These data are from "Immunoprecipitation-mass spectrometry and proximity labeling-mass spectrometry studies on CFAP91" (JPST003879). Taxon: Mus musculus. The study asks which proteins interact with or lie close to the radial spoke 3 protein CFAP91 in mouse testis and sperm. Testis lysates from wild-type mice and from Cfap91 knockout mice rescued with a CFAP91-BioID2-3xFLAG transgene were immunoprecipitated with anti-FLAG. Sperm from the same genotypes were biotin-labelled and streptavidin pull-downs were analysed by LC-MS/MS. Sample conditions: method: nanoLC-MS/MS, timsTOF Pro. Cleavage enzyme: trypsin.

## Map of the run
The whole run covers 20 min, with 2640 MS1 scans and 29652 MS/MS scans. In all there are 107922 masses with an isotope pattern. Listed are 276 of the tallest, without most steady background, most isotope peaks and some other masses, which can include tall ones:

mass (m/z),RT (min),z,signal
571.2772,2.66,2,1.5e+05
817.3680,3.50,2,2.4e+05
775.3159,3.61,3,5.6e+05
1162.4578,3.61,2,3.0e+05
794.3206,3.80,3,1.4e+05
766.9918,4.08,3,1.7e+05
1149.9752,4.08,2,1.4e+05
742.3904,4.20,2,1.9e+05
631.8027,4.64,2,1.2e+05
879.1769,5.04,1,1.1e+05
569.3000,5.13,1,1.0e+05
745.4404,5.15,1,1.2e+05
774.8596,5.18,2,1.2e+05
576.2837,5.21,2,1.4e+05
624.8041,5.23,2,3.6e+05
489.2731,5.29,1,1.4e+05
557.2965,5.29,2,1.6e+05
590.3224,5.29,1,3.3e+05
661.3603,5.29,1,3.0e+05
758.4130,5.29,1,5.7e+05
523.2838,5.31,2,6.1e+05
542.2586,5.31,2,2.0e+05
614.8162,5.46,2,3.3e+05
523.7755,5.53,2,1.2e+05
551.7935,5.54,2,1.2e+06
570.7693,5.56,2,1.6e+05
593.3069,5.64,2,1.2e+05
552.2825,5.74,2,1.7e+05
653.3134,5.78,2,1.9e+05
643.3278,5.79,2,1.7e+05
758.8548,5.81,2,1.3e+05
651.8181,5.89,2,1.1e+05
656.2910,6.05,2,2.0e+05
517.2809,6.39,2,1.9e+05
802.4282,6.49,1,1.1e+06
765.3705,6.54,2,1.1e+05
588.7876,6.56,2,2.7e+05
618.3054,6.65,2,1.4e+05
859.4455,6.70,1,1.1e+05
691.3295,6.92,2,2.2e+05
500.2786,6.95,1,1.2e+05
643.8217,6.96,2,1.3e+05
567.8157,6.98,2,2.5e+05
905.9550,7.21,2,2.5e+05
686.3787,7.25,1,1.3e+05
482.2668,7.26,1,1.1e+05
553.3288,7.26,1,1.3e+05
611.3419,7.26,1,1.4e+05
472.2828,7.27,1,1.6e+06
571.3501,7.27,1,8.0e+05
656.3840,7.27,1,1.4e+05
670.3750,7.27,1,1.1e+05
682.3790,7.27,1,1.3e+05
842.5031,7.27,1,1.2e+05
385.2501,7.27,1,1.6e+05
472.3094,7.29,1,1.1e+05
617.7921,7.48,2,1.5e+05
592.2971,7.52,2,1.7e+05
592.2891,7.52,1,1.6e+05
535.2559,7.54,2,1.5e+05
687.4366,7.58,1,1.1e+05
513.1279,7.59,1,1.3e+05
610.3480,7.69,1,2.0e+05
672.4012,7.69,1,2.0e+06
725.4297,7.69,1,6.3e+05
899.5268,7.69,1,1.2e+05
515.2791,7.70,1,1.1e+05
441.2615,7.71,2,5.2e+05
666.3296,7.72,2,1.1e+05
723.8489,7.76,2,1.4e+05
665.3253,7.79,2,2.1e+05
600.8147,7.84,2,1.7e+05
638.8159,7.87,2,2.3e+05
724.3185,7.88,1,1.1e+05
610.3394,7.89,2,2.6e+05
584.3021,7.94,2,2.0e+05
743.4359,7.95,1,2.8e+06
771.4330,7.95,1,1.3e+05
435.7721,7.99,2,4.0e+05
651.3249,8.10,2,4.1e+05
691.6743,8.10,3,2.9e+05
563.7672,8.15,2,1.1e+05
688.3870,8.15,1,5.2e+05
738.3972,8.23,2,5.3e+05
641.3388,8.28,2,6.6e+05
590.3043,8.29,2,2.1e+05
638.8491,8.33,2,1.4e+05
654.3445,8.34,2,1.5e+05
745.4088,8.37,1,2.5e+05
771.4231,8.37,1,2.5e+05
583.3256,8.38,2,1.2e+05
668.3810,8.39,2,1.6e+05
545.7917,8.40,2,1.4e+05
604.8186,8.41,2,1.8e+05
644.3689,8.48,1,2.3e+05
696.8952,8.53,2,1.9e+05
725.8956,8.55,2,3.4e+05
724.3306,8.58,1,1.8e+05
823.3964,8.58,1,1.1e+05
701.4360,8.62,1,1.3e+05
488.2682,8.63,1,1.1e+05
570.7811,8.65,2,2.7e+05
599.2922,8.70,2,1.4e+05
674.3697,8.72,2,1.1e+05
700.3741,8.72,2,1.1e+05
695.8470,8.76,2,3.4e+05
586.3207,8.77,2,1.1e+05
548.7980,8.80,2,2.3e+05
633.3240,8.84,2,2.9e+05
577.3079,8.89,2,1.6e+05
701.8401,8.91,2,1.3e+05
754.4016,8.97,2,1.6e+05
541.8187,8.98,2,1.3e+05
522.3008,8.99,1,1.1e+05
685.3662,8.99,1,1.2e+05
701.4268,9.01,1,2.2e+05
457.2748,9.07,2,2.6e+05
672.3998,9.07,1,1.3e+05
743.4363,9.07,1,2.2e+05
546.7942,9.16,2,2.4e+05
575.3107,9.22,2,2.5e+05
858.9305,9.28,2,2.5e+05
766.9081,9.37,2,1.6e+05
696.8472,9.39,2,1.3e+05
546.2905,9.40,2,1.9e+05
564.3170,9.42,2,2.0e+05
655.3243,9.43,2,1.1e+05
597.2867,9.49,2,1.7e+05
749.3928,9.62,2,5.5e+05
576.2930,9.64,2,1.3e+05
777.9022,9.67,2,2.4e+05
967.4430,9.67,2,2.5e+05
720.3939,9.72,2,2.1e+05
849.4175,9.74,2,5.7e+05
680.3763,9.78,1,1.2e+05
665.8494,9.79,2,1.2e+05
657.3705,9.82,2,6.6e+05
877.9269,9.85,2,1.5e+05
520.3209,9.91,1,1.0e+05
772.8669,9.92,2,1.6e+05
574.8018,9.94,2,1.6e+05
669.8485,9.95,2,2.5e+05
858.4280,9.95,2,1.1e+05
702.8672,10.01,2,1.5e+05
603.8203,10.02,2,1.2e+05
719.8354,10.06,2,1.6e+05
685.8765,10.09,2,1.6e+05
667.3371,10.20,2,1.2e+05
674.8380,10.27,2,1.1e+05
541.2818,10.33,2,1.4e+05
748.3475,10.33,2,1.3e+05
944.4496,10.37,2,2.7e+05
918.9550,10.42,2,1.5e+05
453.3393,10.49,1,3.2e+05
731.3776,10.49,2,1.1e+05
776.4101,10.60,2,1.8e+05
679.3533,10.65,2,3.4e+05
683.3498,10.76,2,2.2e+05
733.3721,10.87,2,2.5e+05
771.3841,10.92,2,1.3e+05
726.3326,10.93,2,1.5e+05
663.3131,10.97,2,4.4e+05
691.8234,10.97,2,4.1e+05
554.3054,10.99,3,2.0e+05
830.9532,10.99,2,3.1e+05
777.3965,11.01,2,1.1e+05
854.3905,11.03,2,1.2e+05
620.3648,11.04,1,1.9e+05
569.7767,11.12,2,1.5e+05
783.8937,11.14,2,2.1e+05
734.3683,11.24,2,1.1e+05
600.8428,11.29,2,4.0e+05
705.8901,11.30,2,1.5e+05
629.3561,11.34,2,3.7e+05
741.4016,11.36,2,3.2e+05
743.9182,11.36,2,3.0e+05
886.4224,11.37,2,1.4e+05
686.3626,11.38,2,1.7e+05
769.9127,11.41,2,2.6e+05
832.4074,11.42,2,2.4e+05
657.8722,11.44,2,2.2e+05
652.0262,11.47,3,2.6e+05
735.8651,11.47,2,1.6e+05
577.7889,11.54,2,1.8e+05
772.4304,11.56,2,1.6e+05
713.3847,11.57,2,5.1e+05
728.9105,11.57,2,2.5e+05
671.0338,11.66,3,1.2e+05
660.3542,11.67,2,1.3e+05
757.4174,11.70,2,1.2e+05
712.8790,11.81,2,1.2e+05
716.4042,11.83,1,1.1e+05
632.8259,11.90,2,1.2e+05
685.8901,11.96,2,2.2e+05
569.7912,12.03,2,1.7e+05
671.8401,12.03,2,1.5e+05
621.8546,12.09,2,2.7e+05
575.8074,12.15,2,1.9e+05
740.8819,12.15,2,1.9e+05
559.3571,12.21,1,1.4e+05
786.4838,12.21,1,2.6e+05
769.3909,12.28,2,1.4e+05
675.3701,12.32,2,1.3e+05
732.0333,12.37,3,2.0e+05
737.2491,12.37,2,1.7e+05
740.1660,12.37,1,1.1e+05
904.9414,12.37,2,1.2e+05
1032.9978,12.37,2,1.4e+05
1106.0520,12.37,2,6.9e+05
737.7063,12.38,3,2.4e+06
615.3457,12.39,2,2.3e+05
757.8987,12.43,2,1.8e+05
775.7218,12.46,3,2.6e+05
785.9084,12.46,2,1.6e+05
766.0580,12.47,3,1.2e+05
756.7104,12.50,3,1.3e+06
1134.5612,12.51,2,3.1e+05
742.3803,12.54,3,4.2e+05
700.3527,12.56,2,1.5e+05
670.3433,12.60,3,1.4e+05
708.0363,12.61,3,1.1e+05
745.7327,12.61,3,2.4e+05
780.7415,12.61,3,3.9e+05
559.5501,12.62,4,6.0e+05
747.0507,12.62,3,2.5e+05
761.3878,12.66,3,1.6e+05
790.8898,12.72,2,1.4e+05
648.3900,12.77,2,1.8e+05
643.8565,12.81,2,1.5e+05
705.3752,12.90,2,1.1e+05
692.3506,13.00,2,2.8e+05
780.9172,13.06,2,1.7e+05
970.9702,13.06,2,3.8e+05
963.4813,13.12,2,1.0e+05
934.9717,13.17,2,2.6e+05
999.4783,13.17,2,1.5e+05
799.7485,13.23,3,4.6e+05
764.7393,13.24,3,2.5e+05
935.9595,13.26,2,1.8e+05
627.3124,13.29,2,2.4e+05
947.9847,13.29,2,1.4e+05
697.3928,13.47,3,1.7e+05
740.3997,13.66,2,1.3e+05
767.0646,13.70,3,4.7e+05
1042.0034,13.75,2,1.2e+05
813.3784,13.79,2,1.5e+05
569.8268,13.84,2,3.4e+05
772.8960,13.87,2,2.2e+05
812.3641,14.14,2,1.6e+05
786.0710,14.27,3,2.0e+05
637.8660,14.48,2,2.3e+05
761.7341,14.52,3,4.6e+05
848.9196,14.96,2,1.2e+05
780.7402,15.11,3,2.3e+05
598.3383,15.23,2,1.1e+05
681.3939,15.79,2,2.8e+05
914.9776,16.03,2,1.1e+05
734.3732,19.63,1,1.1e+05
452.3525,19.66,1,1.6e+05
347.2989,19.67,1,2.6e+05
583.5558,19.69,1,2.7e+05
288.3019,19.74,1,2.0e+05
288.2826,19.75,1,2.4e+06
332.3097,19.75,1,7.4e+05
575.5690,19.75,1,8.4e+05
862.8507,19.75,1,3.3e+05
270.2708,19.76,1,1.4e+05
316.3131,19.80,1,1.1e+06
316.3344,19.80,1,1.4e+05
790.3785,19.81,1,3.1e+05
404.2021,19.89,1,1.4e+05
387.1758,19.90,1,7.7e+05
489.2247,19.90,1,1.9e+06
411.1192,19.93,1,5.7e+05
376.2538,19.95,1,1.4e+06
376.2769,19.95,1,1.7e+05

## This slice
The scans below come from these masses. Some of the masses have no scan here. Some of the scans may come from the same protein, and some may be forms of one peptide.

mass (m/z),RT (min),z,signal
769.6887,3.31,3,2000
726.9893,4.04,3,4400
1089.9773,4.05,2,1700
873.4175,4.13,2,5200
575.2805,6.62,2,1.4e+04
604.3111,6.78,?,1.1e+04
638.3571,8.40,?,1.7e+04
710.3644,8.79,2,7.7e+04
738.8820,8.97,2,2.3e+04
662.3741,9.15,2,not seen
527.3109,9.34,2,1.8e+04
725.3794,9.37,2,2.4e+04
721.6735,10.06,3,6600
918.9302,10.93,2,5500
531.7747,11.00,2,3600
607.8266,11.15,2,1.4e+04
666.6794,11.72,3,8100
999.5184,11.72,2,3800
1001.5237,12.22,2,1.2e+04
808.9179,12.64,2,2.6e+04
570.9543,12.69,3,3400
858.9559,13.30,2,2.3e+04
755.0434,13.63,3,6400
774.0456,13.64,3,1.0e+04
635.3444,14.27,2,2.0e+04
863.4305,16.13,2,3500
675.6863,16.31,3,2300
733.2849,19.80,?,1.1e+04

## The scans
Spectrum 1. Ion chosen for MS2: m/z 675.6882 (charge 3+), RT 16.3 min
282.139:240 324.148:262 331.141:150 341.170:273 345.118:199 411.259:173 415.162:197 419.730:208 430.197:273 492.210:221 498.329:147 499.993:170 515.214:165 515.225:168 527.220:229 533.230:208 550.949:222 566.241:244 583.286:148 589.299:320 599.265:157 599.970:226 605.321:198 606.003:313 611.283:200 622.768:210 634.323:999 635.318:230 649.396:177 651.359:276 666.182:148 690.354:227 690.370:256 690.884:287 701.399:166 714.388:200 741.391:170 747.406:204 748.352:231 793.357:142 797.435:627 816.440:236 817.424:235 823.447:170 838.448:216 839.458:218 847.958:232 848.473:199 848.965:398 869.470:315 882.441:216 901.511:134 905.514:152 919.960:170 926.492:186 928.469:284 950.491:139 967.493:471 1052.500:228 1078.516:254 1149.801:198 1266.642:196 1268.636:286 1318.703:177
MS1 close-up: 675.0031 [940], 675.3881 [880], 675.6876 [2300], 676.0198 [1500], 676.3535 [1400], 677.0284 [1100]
Fragment ions:
701.399,y(6)
838.448,y(7)
419.730,y(7)(2+)
967.493,y(8)
605.321,y(10)(2+)
1266.642,y(11)
690.370,y(12)(2+)
797.435,y(14)(2+)
847.958,y(15)(2+)
331.141,b(2)
533.230,b(4)
816.440,b(7)
1078.516,y(9)-H2O
839.458,y(15)-NH3(2+)
515.225,b(4)-H2O
741.391,b(6)-H2O
Candidate peptides:
  [+57.0215]-IC[+57.0215]TTLIGLEEHLNALDR (0.85)
  other (0.15)

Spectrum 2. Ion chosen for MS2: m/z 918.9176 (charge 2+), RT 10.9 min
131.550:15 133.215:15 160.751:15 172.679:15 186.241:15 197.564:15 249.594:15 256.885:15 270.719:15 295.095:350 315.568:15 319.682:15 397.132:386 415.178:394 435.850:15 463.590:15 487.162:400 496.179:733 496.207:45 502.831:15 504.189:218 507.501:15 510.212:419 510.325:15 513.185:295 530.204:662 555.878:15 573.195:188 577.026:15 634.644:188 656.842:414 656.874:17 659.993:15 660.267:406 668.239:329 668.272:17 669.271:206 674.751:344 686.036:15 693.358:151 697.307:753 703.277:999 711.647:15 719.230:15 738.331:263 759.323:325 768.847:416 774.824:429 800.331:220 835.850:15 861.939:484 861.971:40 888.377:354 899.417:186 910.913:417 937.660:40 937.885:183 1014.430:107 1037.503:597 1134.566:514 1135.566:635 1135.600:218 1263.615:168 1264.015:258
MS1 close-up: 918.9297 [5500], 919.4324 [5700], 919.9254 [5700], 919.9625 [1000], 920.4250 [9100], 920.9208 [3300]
Fragment ions:
697.307,y(5)
1037.503,y(8)
1134.566,y(9)
504.189,b(5)
703.277,b(8)
800.331,b(9)
487.162,b(5)-NH3
1135.566,y(9) iso1
Candidate peptides:
  SGQC[+57.0215]AAGAPVLQFTNC[+57.0215]R (0.90)

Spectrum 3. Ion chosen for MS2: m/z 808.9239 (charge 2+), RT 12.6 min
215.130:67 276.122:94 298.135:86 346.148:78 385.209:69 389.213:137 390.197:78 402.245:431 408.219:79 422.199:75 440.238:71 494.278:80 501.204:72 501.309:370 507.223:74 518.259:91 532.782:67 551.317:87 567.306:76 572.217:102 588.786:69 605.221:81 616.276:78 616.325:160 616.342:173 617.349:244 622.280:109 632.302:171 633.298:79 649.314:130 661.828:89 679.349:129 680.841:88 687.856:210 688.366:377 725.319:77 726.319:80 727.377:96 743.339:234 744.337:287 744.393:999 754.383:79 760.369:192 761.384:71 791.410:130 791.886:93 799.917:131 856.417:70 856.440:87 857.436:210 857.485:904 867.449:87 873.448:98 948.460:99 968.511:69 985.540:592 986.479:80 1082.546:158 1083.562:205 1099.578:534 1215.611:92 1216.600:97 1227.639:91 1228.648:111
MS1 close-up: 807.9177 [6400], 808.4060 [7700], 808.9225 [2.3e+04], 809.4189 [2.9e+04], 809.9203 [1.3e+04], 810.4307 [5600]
Fragment ions:
402.245,y(3)
501.309,y(4)
616.342,y(5)
744.393,y(6)
857.485,y(7)
985.540,y(8)
1099.578,y(9)
1227.639,y(10)
687.856,y(11)(2+)
390.197,b(3)
518.259,b(4)
632.302,b(5)
760.369,b(6)
873.448,b(7)
1215.611,b(10)
727.377,y(6)-NH3
968.511,y(8)-NH3
1082.546,y(9)-NH3
679.349,y(11)-NH3(2+)
743.339,b(6)-NH3
856.417,b(7)-NH3
799.917,precursor-H2O(2+)
1228.648,y(10) iso1
Candidate peptides:
  ELFQNQLQDVNLR (0.99)

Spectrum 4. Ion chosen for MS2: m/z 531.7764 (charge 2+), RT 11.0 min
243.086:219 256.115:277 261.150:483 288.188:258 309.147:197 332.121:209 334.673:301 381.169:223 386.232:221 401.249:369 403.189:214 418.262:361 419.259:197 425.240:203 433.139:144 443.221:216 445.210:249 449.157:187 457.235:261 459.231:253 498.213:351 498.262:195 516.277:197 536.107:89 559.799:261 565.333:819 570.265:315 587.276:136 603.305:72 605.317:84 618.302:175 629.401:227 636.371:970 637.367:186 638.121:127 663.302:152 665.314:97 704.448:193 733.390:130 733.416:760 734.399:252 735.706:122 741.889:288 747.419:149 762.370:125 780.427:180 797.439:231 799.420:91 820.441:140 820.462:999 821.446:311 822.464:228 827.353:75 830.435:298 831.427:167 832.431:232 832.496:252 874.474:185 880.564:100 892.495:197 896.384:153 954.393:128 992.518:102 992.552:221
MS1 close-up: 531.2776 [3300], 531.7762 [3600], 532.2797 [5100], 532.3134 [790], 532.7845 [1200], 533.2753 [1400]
Fragment ions:
418.262,y(4)
565.333,y(5)
636.371,y(6)
733.416,y(7)
820.462,y(8)
498.213,b(5)
516.277,internal PAFLS
Candidate peptides:
  [+42.0106]-AESPAFLSAK (0.99)

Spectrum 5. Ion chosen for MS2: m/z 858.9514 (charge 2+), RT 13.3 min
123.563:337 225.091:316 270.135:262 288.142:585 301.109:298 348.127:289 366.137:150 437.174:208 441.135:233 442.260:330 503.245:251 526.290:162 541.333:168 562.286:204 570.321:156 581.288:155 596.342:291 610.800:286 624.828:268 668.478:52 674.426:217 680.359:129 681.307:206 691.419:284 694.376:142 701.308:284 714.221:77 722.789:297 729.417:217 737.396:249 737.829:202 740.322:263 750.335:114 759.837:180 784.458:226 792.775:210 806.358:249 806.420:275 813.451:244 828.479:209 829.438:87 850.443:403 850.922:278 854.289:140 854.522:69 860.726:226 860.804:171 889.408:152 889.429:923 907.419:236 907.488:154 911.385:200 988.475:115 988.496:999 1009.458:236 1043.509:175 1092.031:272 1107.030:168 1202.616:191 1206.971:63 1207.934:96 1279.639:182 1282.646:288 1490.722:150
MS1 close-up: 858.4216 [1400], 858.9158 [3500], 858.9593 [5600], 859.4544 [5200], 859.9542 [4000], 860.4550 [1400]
Fragment ions:
889.429,y(9)
988.496,y(10)
1202.616,y(12)
729.417,b(7)
828.479,b(8)
850.443,precursor-NH3(2+)
Candidate peptides:
  STVINTLVGDVEPTSGK (0.60)
  other (0.40)

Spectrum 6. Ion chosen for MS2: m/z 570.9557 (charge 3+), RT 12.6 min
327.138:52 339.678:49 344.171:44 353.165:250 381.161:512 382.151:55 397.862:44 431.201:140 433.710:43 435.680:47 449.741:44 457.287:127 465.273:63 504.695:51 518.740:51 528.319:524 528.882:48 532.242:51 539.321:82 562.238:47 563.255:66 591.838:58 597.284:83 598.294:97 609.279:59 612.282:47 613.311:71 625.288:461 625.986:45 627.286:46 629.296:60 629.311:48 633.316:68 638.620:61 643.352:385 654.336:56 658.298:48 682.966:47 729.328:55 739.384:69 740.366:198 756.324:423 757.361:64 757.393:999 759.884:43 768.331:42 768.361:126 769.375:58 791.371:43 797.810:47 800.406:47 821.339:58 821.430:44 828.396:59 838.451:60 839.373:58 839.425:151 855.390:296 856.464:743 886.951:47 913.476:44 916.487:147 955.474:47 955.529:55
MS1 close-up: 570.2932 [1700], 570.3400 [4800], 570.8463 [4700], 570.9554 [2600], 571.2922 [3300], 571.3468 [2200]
Fragment ions:
457.287,y(4)
528.319,y(5)
643.352,y(6)
757.393,y(7)
856.464,y(8)
955.529,y(9)
381.161,b(2)
625.288,b(4)
756.324,b(5)
855.390,b(6)
739.384,y(7)-H2O
740.366,y(7)-NH3
838.451,y(8)-H2O
839.425,y(8)-NH3
353.165,a(2)
Candidate peptides:
  [+57.0215]-HWPFMVVNDAGRPK (0.50)
  H[+57.0215]WPFMVVNDAGRPK (0.20)
  other (0.30)
These differ only in where the modification sits.

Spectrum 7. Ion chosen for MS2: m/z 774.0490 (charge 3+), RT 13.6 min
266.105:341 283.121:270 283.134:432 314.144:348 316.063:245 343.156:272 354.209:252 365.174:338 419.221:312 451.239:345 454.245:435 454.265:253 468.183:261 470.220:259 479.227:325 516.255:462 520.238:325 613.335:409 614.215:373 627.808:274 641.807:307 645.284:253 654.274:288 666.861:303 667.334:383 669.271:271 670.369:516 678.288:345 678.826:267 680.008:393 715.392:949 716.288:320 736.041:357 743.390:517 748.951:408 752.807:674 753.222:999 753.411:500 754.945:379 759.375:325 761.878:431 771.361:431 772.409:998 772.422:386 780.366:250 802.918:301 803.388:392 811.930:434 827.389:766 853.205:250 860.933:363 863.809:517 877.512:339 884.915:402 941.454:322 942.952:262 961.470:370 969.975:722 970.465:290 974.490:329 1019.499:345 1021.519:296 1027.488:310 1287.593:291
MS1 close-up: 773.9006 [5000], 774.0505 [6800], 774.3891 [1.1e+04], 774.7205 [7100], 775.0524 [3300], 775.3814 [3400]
Fragment ions: no ion series assigned
Candidate peptides: no peptide assigned

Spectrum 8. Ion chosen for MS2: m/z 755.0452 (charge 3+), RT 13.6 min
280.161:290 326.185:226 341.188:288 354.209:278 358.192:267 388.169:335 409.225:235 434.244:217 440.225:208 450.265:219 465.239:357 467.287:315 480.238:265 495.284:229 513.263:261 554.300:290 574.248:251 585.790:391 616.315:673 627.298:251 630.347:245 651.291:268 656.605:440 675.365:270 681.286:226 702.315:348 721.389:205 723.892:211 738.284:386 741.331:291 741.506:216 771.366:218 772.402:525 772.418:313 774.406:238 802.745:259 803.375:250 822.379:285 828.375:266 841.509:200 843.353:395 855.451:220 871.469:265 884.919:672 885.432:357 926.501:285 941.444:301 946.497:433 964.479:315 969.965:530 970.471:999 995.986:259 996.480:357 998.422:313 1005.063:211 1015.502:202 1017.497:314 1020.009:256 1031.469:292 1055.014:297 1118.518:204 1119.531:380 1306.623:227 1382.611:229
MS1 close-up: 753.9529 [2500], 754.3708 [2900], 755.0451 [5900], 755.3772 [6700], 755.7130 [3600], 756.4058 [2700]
Fragment ions:
341.188,y(3)
616.315,y(5)
358.192,y(6)(2+)
772.418,y(7)
871.469,y(8)
1118.518,y(10)
1382.611,y(12)
884.919,y(16)(2+)
941.444,y(17)(2+)
969.965,y(18)(2+)
1055.014,y(20)(2+)
495.284,b(6)
970.471,y(18)(2+) iso1
Candidate peptides:
  GPAVGIDLGTTYSC[+57.0215]VGVFQHGK (0.90)

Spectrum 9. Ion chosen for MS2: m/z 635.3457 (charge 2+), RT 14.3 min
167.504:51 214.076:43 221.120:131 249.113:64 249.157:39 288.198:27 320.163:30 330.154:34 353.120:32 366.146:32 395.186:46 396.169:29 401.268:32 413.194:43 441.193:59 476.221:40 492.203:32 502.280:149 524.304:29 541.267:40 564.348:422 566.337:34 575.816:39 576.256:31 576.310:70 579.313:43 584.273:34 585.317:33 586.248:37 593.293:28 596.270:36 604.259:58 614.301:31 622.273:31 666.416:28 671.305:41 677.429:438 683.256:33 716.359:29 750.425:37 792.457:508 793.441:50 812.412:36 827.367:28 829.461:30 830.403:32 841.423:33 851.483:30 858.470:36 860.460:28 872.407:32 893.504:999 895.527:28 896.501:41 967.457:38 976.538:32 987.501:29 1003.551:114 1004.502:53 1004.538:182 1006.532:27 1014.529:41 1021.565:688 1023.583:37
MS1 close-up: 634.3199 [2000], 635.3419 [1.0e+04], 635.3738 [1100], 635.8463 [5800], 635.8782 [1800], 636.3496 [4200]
Fragment ions:
288.198,y(2)
564.348,y(4)
677.429,y(5)
792.457,y(6)
893.504,y(7)
1021.565,y(8)
1003.551,y(8)-H2O
1004.538,y(8)-NH3
502.280,y(8)-H2O(2+)
575.816,y(9)-H2O(2+)
576.310,y(9)-NH3(2+)
492.203,internal FQTD
Candidate peptides:
  TFQTDLYLLR (0.99)

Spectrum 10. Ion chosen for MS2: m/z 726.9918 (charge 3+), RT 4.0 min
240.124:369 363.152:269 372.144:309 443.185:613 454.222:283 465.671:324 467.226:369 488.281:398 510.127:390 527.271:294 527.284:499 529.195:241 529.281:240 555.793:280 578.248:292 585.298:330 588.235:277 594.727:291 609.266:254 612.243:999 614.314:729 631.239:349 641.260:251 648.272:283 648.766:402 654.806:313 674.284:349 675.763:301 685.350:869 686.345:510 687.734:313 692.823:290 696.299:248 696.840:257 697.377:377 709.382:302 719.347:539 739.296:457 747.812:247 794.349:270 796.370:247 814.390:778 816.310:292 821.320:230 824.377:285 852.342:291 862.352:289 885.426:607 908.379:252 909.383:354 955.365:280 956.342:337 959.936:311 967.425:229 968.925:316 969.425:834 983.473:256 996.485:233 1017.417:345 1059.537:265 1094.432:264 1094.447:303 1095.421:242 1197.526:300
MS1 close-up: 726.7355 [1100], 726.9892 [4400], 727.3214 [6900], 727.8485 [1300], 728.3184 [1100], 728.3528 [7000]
Fragment ions:
527.284,y(5)
614.314,y(6)
685.350,y(7)
814.390,y(8)
885.426,y(9)
968.925,y(20)(2+)
443.185,b(4)
908.379,b(9)
1094.447,b(11)
612.243,b(12)(2+)
747.812,b(15)(2+)
796.370,y(8)-H2O
1197.526,y(12)-NH3
959.936,y(20)-H2O(2+)
674.284,b(14)-H2O(2+)
739.296,b(15)-NH3(2+)
Candidate peptides:
  NQEAGHEAAGEEAAEASGPPEK (0.90)

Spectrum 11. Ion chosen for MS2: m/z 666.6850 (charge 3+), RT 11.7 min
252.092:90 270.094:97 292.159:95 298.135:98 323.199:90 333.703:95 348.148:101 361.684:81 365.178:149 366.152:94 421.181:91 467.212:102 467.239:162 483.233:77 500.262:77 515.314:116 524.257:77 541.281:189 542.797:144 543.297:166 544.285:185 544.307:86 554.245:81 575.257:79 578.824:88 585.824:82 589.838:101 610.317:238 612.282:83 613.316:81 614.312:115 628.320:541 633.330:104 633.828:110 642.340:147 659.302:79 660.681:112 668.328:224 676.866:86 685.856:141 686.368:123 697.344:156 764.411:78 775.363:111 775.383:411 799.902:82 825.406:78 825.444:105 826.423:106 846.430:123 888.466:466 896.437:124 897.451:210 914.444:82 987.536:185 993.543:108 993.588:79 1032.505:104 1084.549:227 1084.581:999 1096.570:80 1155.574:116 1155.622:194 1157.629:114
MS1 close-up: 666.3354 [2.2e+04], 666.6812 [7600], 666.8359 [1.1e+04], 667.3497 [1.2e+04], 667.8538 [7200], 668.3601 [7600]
Fragment ions:
541.281,y(5)
775.383,y(7)
888.466,y(8)
987.536,y(9)
1084.581,y(10)
542.797,y(10)(2+)
1155.622,y(11)
642.340,y(12)(2+)
685.856,y(13)(2+)
799.902,y(15)(2+)
628.320,b(5)
914.444,b(8)
524.257,y(5)-NH3
633.330,y(12)-H2O(2+)
633.828,y(12)-NH3(2+)
676.866,y(13)-H2O(2+)
610.317,b(5)-H2O
697.344,b(6)-H2O
825.406,b(7)-H2O
896.437,b(8)-H2O
660.681,precursor-H2O(3+)
544.307,internal PVIFS
543.297,y(10)(2+) iso1
Candidate peptides:
  [+57.0215]-QTLEVSQAPVIFSHSAAR (0.35)
  other (0.65)

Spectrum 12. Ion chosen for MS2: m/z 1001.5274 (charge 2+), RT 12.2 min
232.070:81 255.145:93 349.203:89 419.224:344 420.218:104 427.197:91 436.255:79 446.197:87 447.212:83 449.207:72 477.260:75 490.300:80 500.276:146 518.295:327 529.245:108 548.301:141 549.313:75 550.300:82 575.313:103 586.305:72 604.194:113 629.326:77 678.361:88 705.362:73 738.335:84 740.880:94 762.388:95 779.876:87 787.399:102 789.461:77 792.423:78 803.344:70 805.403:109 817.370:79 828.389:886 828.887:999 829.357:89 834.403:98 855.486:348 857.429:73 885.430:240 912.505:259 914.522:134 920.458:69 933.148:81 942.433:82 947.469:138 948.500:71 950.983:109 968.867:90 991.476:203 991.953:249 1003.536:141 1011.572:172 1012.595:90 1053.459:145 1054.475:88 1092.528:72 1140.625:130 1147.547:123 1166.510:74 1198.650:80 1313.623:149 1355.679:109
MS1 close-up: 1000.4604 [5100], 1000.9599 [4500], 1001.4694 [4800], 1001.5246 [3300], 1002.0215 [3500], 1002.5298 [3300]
Fragment ions:
349.203,y(3)
477.260,y(4)
548.301,y(5)
855.486,y(8)
912.505,y(9)
1011.572,y(10)
1140.625,y(11)
1355.679,y(14)
678.361,y(14)(2+)
792.423,y(16)(2+)
950.983,y(19)(2+)
419.224,b(4)
518.295,b(5)
805.403,b(8)
991.476,b(10)
1147.547,b(12)
857.429,y(17)-NH3(2+)
500.276,b(5)-H2O
629.326,b(6)-H2O
787.399,b(8)-H2O
490.300,a(5)
Candidate peptides:
  TAVFVEGTGEVGPPLAQTTK (0.99)

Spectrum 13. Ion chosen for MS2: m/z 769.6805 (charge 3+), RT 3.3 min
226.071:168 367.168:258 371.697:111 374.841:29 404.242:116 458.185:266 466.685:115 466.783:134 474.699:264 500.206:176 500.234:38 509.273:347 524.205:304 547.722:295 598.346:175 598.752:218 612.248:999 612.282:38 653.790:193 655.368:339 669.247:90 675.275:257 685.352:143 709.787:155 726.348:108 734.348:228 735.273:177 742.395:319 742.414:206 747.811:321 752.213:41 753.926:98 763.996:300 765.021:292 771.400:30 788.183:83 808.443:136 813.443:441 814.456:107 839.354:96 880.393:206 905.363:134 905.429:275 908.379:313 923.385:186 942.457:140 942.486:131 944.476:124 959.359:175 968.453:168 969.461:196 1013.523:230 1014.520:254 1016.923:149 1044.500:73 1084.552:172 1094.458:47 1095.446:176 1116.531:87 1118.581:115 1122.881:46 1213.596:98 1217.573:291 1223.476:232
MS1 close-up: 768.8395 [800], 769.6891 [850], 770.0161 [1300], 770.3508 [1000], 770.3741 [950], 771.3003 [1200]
Compared with scan 10, this peptide measures about 128.07 Da heavier. Recurring here: scan 10's b(9), b(11), b(12)(2+) and b(15)(2+).
Fragment ions:
598.346,y(5)
655.368,y(6)
742.414,y(7)
813.443,y(8)
942.486,y(9)
1013.523,y(10)
1084.552,y(11)
1213.596,y(12)
968.453,y(20)(2+)
500.206,b(5)
908.379,b(9)
1094.458,b(11)
547.722,b(11)(2+)
1223.476,b(12)
612.248,b(12)(2+)
747.811,b(15)(2+)
1016.923,b(21)(2+)
474.699,b(10)-NH3(2+)
880.393,a(9)
1014.520,y(10) iso1
Candidate peptides:
  NQEAGHEAAGEEAAEASGPPEKK (0.99)

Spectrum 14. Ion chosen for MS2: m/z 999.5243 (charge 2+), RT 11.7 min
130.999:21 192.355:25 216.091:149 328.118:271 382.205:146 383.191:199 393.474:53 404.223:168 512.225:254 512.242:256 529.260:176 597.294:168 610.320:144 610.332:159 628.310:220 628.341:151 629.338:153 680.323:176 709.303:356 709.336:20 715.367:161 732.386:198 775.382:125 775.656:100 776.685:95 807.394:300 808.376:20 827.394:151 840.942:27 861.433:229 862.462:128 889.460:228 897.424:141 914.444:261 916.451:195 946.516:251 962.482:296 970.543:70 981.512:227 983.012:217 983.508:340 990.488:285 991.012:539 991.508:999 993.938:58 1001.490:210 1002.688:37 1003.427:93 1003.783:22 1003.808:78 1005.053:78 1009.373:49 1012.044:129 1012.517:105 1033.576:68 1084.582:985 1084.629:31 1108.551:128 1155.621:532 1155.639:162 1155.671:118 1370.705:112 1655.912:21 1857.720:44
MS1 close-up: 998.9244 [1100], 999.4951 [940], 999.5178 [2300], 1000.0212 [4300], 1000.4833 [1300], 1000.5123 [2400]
Fragment ions:
404.223,y(4)
628.310,y(6)
775.382,y(7)
1084.582,y(10)
1155.621,y(11)
529.260,b(4)
628.341,b(5)
715.367,b(6)
914.444,b(8)
1370.705,b(12)
382.205,b(3)-H2O
383.191,b(3)-NH3
512.242,b(4)-NH3
610.320,b(5)-H2O
897.424,b(8)-NH3
991.012,precursor-NH3(2+)
991.508,precursor-NH3(2+) iso1
Candidate peptides:
  [+57.0215]-QTLEVSQAPVIFSHSAAR (0.35)
  other (0.65)

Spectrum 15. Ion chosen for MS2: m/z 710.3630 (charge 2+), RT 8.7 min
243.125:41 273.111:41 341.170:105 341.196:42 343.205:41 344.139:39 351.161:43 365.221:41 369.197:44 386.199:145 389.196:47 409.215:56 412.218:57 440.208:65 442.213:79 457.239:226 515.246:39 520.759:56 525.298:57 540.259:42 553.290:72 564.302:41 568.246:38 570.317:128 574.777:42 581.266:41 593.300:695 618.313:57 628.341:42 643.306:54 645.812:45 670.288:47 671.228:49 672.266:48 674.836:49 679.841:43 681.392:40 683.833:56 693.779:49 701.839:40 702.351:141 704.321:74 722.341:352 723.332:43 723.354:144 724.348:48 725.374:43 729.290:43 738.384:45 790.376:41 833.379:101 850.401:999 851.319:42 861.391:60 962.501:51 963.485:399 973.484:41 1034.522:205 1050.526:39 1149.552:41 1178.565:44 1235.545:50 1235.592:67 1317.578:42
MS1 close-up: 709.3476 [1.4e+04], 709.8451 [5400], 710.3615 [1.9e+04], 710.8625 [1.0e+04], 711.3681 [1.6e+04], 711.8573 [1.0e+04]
Fragment ions:
409.215,y(3)
593.300,y(5)
722.341,y(6)
850.401,y(7)
963.485,y(8)
1034.522,y(9)
574.777,y(10)(2+)
1235.592,y(11)
386.199,b(4)
457.239,b(5)
570.317,b(6)
704.321,y(6)-H2O
833.379,y(7)-NH3
440.208,b(5)-NH3
553.290,b(6)-NH3
701.839,precursor-NH3(2+)
Candidate peptides:
  LASNALQEPSSFR (0.99)

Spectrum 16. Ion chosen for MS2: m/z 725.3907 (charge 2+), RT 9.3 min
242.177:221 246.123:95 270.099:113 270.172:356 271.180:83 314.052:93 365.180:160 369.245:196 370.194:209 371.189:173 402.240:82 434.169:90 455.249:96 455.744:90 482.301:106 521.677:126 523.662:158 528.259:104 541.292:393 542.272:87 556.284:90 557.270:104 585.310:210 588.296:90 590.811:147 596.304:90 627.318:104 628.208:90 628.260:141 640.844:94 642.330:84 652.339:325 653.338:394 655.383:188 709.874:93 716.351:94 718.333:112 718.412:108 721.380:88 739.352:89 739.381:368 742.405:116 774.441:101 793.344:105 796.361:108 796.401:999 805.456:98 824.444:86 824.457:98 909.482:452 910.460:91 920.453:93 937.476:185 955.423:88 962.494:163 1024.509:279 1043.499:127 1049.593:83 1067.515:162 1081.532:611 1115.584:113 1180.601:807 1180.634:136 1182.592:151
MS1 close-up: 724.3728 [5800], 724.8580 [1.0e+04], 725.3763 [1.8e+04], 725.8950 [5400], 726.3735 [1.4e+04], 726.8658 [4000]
Fragment ions:
585.310,y(5)
642.330,y(6)
739.381,y(7)
370.194,y(7)(2+)
796.401,y(8)
909.482,y(9)
455.249,y(9)(2+)
1024.509,y(10)
1081.532,y(11)
1180.601,y(12)
590.811,y(12)(2+)
369.245,b(3)
541.292,b(5)
371.189,internal VVGD
Candidate peptides:
  [+57.0215]-LVVGDLGPGGQQPR (0.75)
  other (0.25)

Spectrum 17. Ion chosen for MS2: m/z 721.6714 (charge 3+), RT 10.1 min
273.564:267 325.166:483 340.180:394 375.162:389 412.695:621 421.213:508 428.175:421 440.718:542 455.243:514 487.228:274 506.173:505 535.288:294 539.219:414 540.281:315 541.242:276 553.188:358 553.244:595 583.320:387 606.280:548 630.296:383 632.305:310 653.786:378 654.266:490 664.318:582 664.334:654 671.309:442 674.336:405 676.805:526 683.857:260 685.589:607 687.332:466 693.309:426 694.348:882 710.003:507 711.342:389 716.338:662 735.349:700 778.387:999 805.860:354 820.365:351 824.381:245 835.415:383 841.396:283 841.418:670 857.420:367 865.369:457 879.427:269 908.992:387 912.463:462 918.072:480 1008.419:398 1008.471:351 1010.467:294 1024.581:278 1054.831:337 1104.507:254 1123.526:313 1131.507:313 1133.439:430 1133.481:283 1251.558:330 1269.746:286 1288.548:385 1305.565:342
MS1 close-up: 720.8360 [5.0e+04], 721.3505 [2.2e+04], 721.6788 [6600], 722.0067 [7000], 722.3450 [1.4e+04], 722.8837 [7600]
Fragment ions:
535.288,y(4)
664.334,y(5)
778.387,y(6)
879.427,y(7)
1008.471,y(8)
1251.558,y(10)
711.342,y(12)(2+)
841.418,b(9)
912.463,b(10)
1104.507,y(9)-H2O
553.244,y(9)-NH3(2+)
1305.565,y(11)-NH3
824.381,b(9)-NH3
Candidate peptides:
  AMLSGPGQVAENETNEVNFR (0.40)
  other (0.60)

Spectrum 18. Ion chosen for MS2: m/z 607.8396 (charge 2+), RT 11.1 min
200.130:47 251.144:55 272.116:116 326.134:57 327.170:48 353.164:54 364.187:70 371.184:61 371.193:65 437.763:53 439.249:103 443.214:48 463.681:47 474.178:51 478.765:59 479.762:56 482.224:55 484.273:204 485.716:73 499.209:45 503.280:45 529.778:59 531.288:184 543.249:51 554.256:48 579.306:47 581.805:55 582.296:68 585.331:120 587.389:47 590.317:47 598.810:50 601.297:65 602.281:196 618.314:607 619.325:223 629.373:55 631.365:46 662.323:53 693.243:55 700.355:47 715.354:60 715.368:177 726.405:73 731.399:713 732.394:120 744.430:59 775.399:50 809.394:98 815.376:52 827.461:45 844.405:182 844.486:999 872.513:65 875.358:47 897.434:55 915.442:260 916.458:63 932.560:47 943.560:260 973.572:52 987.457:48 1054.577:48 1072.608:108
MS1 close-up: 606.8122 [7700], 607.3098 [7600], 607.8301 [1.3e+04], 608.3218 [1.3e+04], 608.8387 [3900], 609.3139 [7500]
Fragment ions:
531.288,y(4)
618.314,y(5)
731.399,y(6)
844.486,y(7)
943.560,y(8)
1072.608,y(9)
371.193,b(4)
484.273,b(5)
601.297,y(5)-NH3
827.461,y(7)-NH3
1054.577,y(9)-H2O
Candidate peptides:
  AAEVLISQLDR (0.99)

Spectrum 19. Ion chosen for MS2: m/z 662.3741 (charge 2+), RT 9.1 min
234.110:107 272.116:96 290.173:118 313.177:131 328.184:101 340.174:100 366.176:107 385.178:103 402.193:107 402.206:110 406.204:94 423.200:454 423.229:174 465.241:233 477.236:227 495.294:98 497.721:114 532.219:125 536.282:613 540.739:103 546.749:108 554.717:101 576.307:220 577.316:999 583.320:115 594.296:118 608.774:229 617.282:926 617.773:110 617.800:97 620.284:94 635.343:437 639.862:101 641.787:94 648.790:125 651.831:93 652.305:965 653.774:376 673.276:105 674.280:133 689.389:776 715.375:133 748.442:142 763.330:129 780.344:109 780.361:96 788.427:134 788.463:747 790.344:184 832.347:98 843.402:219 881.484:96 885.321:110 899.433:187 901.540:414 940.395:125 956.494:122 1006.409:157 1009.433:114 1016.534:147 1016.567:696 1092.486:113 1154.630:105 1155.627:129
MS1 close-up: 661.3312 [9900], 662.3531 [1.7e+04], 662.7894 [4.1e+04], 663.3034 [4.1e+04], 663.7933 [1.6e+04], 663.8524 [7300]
Fragment ions:
477.236,y(5)
576.307,y(6)
689.389,y(7)
788.463,y(8)
901.540,y(9)
1016.567,y(10)
577.316,y(11)(2+)
423.200,b(3)
536.282,b(4)
635.343,b(5)
748.442,b(6)
402.206,y(4)-H2O
328.184,internal DIV
366.176,internal HDI
465.241,internal HDIV
Candidate peptides:
  [+57.0215]-IHDIVLVGGSTR (0.45)
  [+57.0215]-IHDLVLVGGSTR (0.45)
Leucine and isoleucine cannot be told apart here.

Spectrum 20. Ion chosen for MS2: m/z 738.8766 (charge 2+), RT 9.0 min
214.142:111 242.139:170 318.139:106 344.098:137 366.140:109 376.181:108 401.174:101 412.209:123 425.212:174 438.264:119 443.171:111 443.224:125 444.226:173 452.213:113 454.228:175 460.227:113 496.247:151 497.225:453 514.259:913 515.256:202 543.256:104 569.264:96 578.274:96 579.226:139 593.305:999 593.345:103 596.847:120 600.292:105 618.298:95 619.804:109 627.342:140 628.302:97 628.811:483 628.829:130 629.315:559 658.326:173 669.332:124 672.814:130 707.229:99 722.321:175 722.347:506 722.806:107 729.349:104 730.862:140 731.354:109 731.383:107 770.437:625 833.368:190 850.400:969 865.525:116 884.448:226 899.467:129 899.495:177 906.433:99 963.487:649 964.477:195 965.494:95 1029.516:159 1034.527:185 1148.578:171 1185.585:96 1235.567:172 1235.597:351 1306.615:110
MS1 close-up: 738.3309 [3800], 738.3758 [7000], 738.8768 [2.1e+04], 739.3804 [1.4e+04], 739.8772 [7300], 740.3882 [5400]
Compared with scan 15, this peptide measures about 57.03 Da heavier. Shared peaks include that scan's y(5), y(6), y(7), y(8), y(9) and y(11). Moved by the same mass: scan 15's b(4) to 443.224, b(5) to 514.259, b(6) to 627.342.
Fragment ions:
496.247,y(4)
593.305,y(5)
722.347,y(6)
850.400,y(7)
963.487,y(8)
1034.527,y(9)
1148.578,y(10)
1235.597,y(11)
618.298,y(11)(2+)
1306.615,y(12)
443.224,b(4)
514.259,b(5)
627.342,b(6)
884.448,b(8)
833.368,y(7)-NH3
425.212,b(4)-H2O
964.477,b(9)-NH3
Candidate peptides:
  [+57.0215]-LASNALQEPSSFR (0.85)
  other (0.15)

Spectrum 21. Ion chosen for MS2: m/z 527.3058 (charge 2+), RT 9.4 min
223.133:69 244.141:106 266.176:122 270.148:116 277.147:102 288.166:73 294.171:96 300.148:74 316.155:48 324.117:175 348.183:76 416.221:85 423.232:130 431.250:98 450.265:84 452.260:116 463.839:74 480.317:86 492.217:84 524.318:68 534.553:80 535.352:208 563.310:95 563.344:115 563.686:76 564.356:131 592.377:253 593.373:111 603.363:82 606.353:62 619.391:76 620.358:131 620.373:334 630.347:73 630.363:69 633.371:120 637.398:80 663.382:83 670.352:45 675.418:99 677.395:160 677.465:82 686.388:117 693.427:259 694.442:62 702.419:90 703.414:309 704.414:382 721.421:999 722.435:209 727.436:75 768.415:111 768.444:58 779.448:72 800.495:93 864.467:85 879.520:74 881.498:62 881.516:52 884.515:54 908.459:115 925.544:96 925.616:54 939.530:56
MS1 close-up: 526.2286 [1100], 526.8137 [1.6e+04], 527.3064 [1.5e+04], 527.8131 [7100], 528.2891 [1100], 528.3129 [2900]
Fragment ions: no ion series assigned
Candidate peptides: none found

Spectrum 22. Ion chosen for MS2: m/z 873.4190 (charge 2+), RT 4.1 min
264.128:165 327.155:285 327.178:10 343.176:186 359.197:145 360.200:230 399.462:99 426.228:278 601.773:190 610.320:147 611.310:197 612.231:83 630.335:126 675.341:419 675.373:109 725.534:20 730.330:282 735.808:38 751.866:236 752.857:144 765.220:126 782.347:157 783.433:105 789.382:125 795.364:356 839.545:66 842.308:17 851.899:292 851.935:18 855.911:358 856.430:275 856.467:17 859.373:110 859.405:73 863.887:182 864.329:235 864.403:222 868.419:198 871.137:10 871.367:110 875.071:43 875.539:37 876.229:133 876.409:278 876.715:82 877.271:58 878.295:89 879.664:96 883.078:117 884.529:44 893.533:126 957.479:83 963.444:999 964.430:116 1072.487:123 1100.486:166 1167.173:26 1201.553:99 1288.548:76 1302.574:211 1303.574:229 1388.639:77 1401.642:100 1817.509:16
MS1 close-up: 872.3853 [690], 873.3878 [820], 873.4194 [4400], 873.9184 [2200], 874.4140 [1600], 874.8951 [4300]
Fragment ions:
359.197,y(3)
789.382,y(7)
876.409,y(8)
963.444,y(9)
1100.486,y(10)
1201.553,y(11)
1302.574,y(12)
1401.642,y(13)
751.866,y(14)(2+)
795.364,y(15)(2+)
957.479,b(9)
1072.487,b(10)
1288.548,b(12)
859.373,y(8)-NH3
426.228,b(4)-H2O
864.403,precursor-H2O(2+)
1303.574,y(12) iso1
Candidate peptides:
  [+57.0215]-VSTVTTHSSDSEVPSR (0.85)
  other (0.15)

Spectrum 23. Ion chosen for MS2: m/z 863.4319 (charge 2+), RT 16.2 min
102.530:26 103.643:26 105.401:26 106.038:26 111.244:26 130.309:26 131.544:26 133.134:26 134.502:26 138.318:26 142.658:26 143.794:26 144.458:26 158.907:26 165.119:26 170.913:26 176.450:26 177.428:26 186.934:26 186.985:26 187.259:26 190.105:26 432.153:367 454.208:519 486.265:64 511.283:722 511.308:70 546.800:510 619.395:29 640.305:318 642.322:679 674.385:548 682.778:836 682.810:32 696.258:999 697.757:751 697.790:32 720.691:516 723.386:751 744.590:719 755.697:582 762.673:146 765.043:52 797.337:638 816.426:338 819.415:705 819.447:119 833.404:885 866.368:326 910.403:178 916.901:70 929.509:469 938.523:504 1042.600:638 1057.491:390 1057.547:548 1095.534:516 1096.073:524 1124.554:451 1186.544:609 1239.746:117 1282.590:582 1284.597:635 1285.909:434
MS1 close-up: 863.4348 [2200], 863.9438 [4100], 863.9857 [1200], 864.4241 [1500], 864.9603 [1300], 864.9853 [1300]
Fragment ions:
454.208,y(3)
797.337,y(6)
1057.491,y(8)
1282.590,y(10)
816.426,b(7)
929.509,b(8)
1042.600,b(9)
Candidate peptides:
  TTQIPQFLLDDC[+57.0215]FK (0.90)

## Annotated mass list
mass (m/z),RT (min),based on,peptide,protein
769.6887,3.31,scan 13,NQEAGHEAAGEEAAEASGPPEKK,Lyar
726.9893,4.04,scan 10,NQEAGHEAAGEEAAEASGPPEK,Lyar
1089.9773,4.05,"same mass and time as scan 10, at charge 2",NQEAGHEAAGEEAAEASGPPEK,Lyar
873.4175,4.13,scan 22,[+57.0215]-VSTVTTHSSDSEVPSR,Clu
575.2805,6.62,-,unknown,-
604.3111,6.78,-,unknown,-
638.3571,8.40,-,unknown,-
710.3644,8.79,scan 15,LASNALQEPSSFR,Ythdc2
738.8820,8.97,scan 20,[+57.0215]-LASNALQEPSSFR,Ythdc2
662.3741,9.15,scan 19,[+57.0215]-IHDIVLVGGSTR (I or L uncertain),Hspa8 (or a close relative)
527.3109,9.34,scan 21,unknown,-
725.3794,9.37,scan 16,[+57.0215]-LVVGDLGPGGQQPR (uncertain),"Bbs1, if the peptide is right"
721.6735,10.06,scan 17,AMLSGPGQVAENETNEVNFR (only a guess),-
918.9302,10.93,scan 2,SGQC[+57.0215]AAGAPVLQFTNC[+57.0215]R,Amdhd2
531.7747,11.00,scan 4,[+42.0106]-AESPAFLSAK,Armt1
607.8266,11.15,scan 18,AAEVLISQLDR,Dync2h1
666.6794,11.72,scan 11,[+57.0215]-QTLEVSQAPVIFSHSAAR (only a guess),"Dpep3, if the peptide is right"
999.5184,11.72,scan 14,[+57.0215]-QTLEVSQAPVIFSHSAAR (only a guess),"Dpep3, if the peptide is right"
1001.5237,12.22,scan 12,TAVFVEGTGEVGPPLAQTTK,Bbs1
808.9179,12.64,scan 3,ELFQNQLQDVNLR,Dpep3
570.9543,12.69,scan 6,[+57.0215]-HWPFMVVNDAGRPK (uncertain),"Hspa8, if the peptide is right"
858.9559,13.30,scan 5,STVINTLVGDVEPTSGK (uncertain),"Abca5, if the peptide is right"
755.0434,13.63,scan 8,GPAVGIDLGTTYSC[+57.0215]VGVFQHGK,Hspa8
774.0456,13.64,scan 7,unknown,-
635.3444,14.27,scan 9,TFQTDLYLLR,Bbs1
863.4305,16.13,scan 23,TTQIPQFLLDDC[+57.0215]FK,Ythdc2
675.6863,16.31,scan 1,[+57.0215]-IC[+57.0215]TTLIGLEEHLNALDR,Tkfc
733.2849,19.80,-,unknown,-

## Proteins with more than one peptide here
- Scans 8 and 19: 2 peptides of Heat shock cognate 71 kDa protein (Hspa8, P63017). These scans cover residues 4-25 and 331-342 of its 646 residues. 1 of the peptides could also come from a close relative. Scan 6 may belong here too.
- Scans 9 and 12: 2 peptides of BBSome complex member BBS1 (Bbs1, Q3V3N7). These scans cover residues 405-424 and 451-460 of its 593 residues. Scan 16 may belong here too.
- Scans 10 and 13: 2 peptides of Cell growth-regulating nucleolar protein (Lyar, Q08288). These scans cover residues 223-245 of its 388 residues.
- Scans 15, 20 and 23: 2 peptides of 3'-5' RNA helicase YTHDC2 (Ythdc2, B2RR83). These scans cover residues 238-251 and 1084-1096 of its 1445 residues.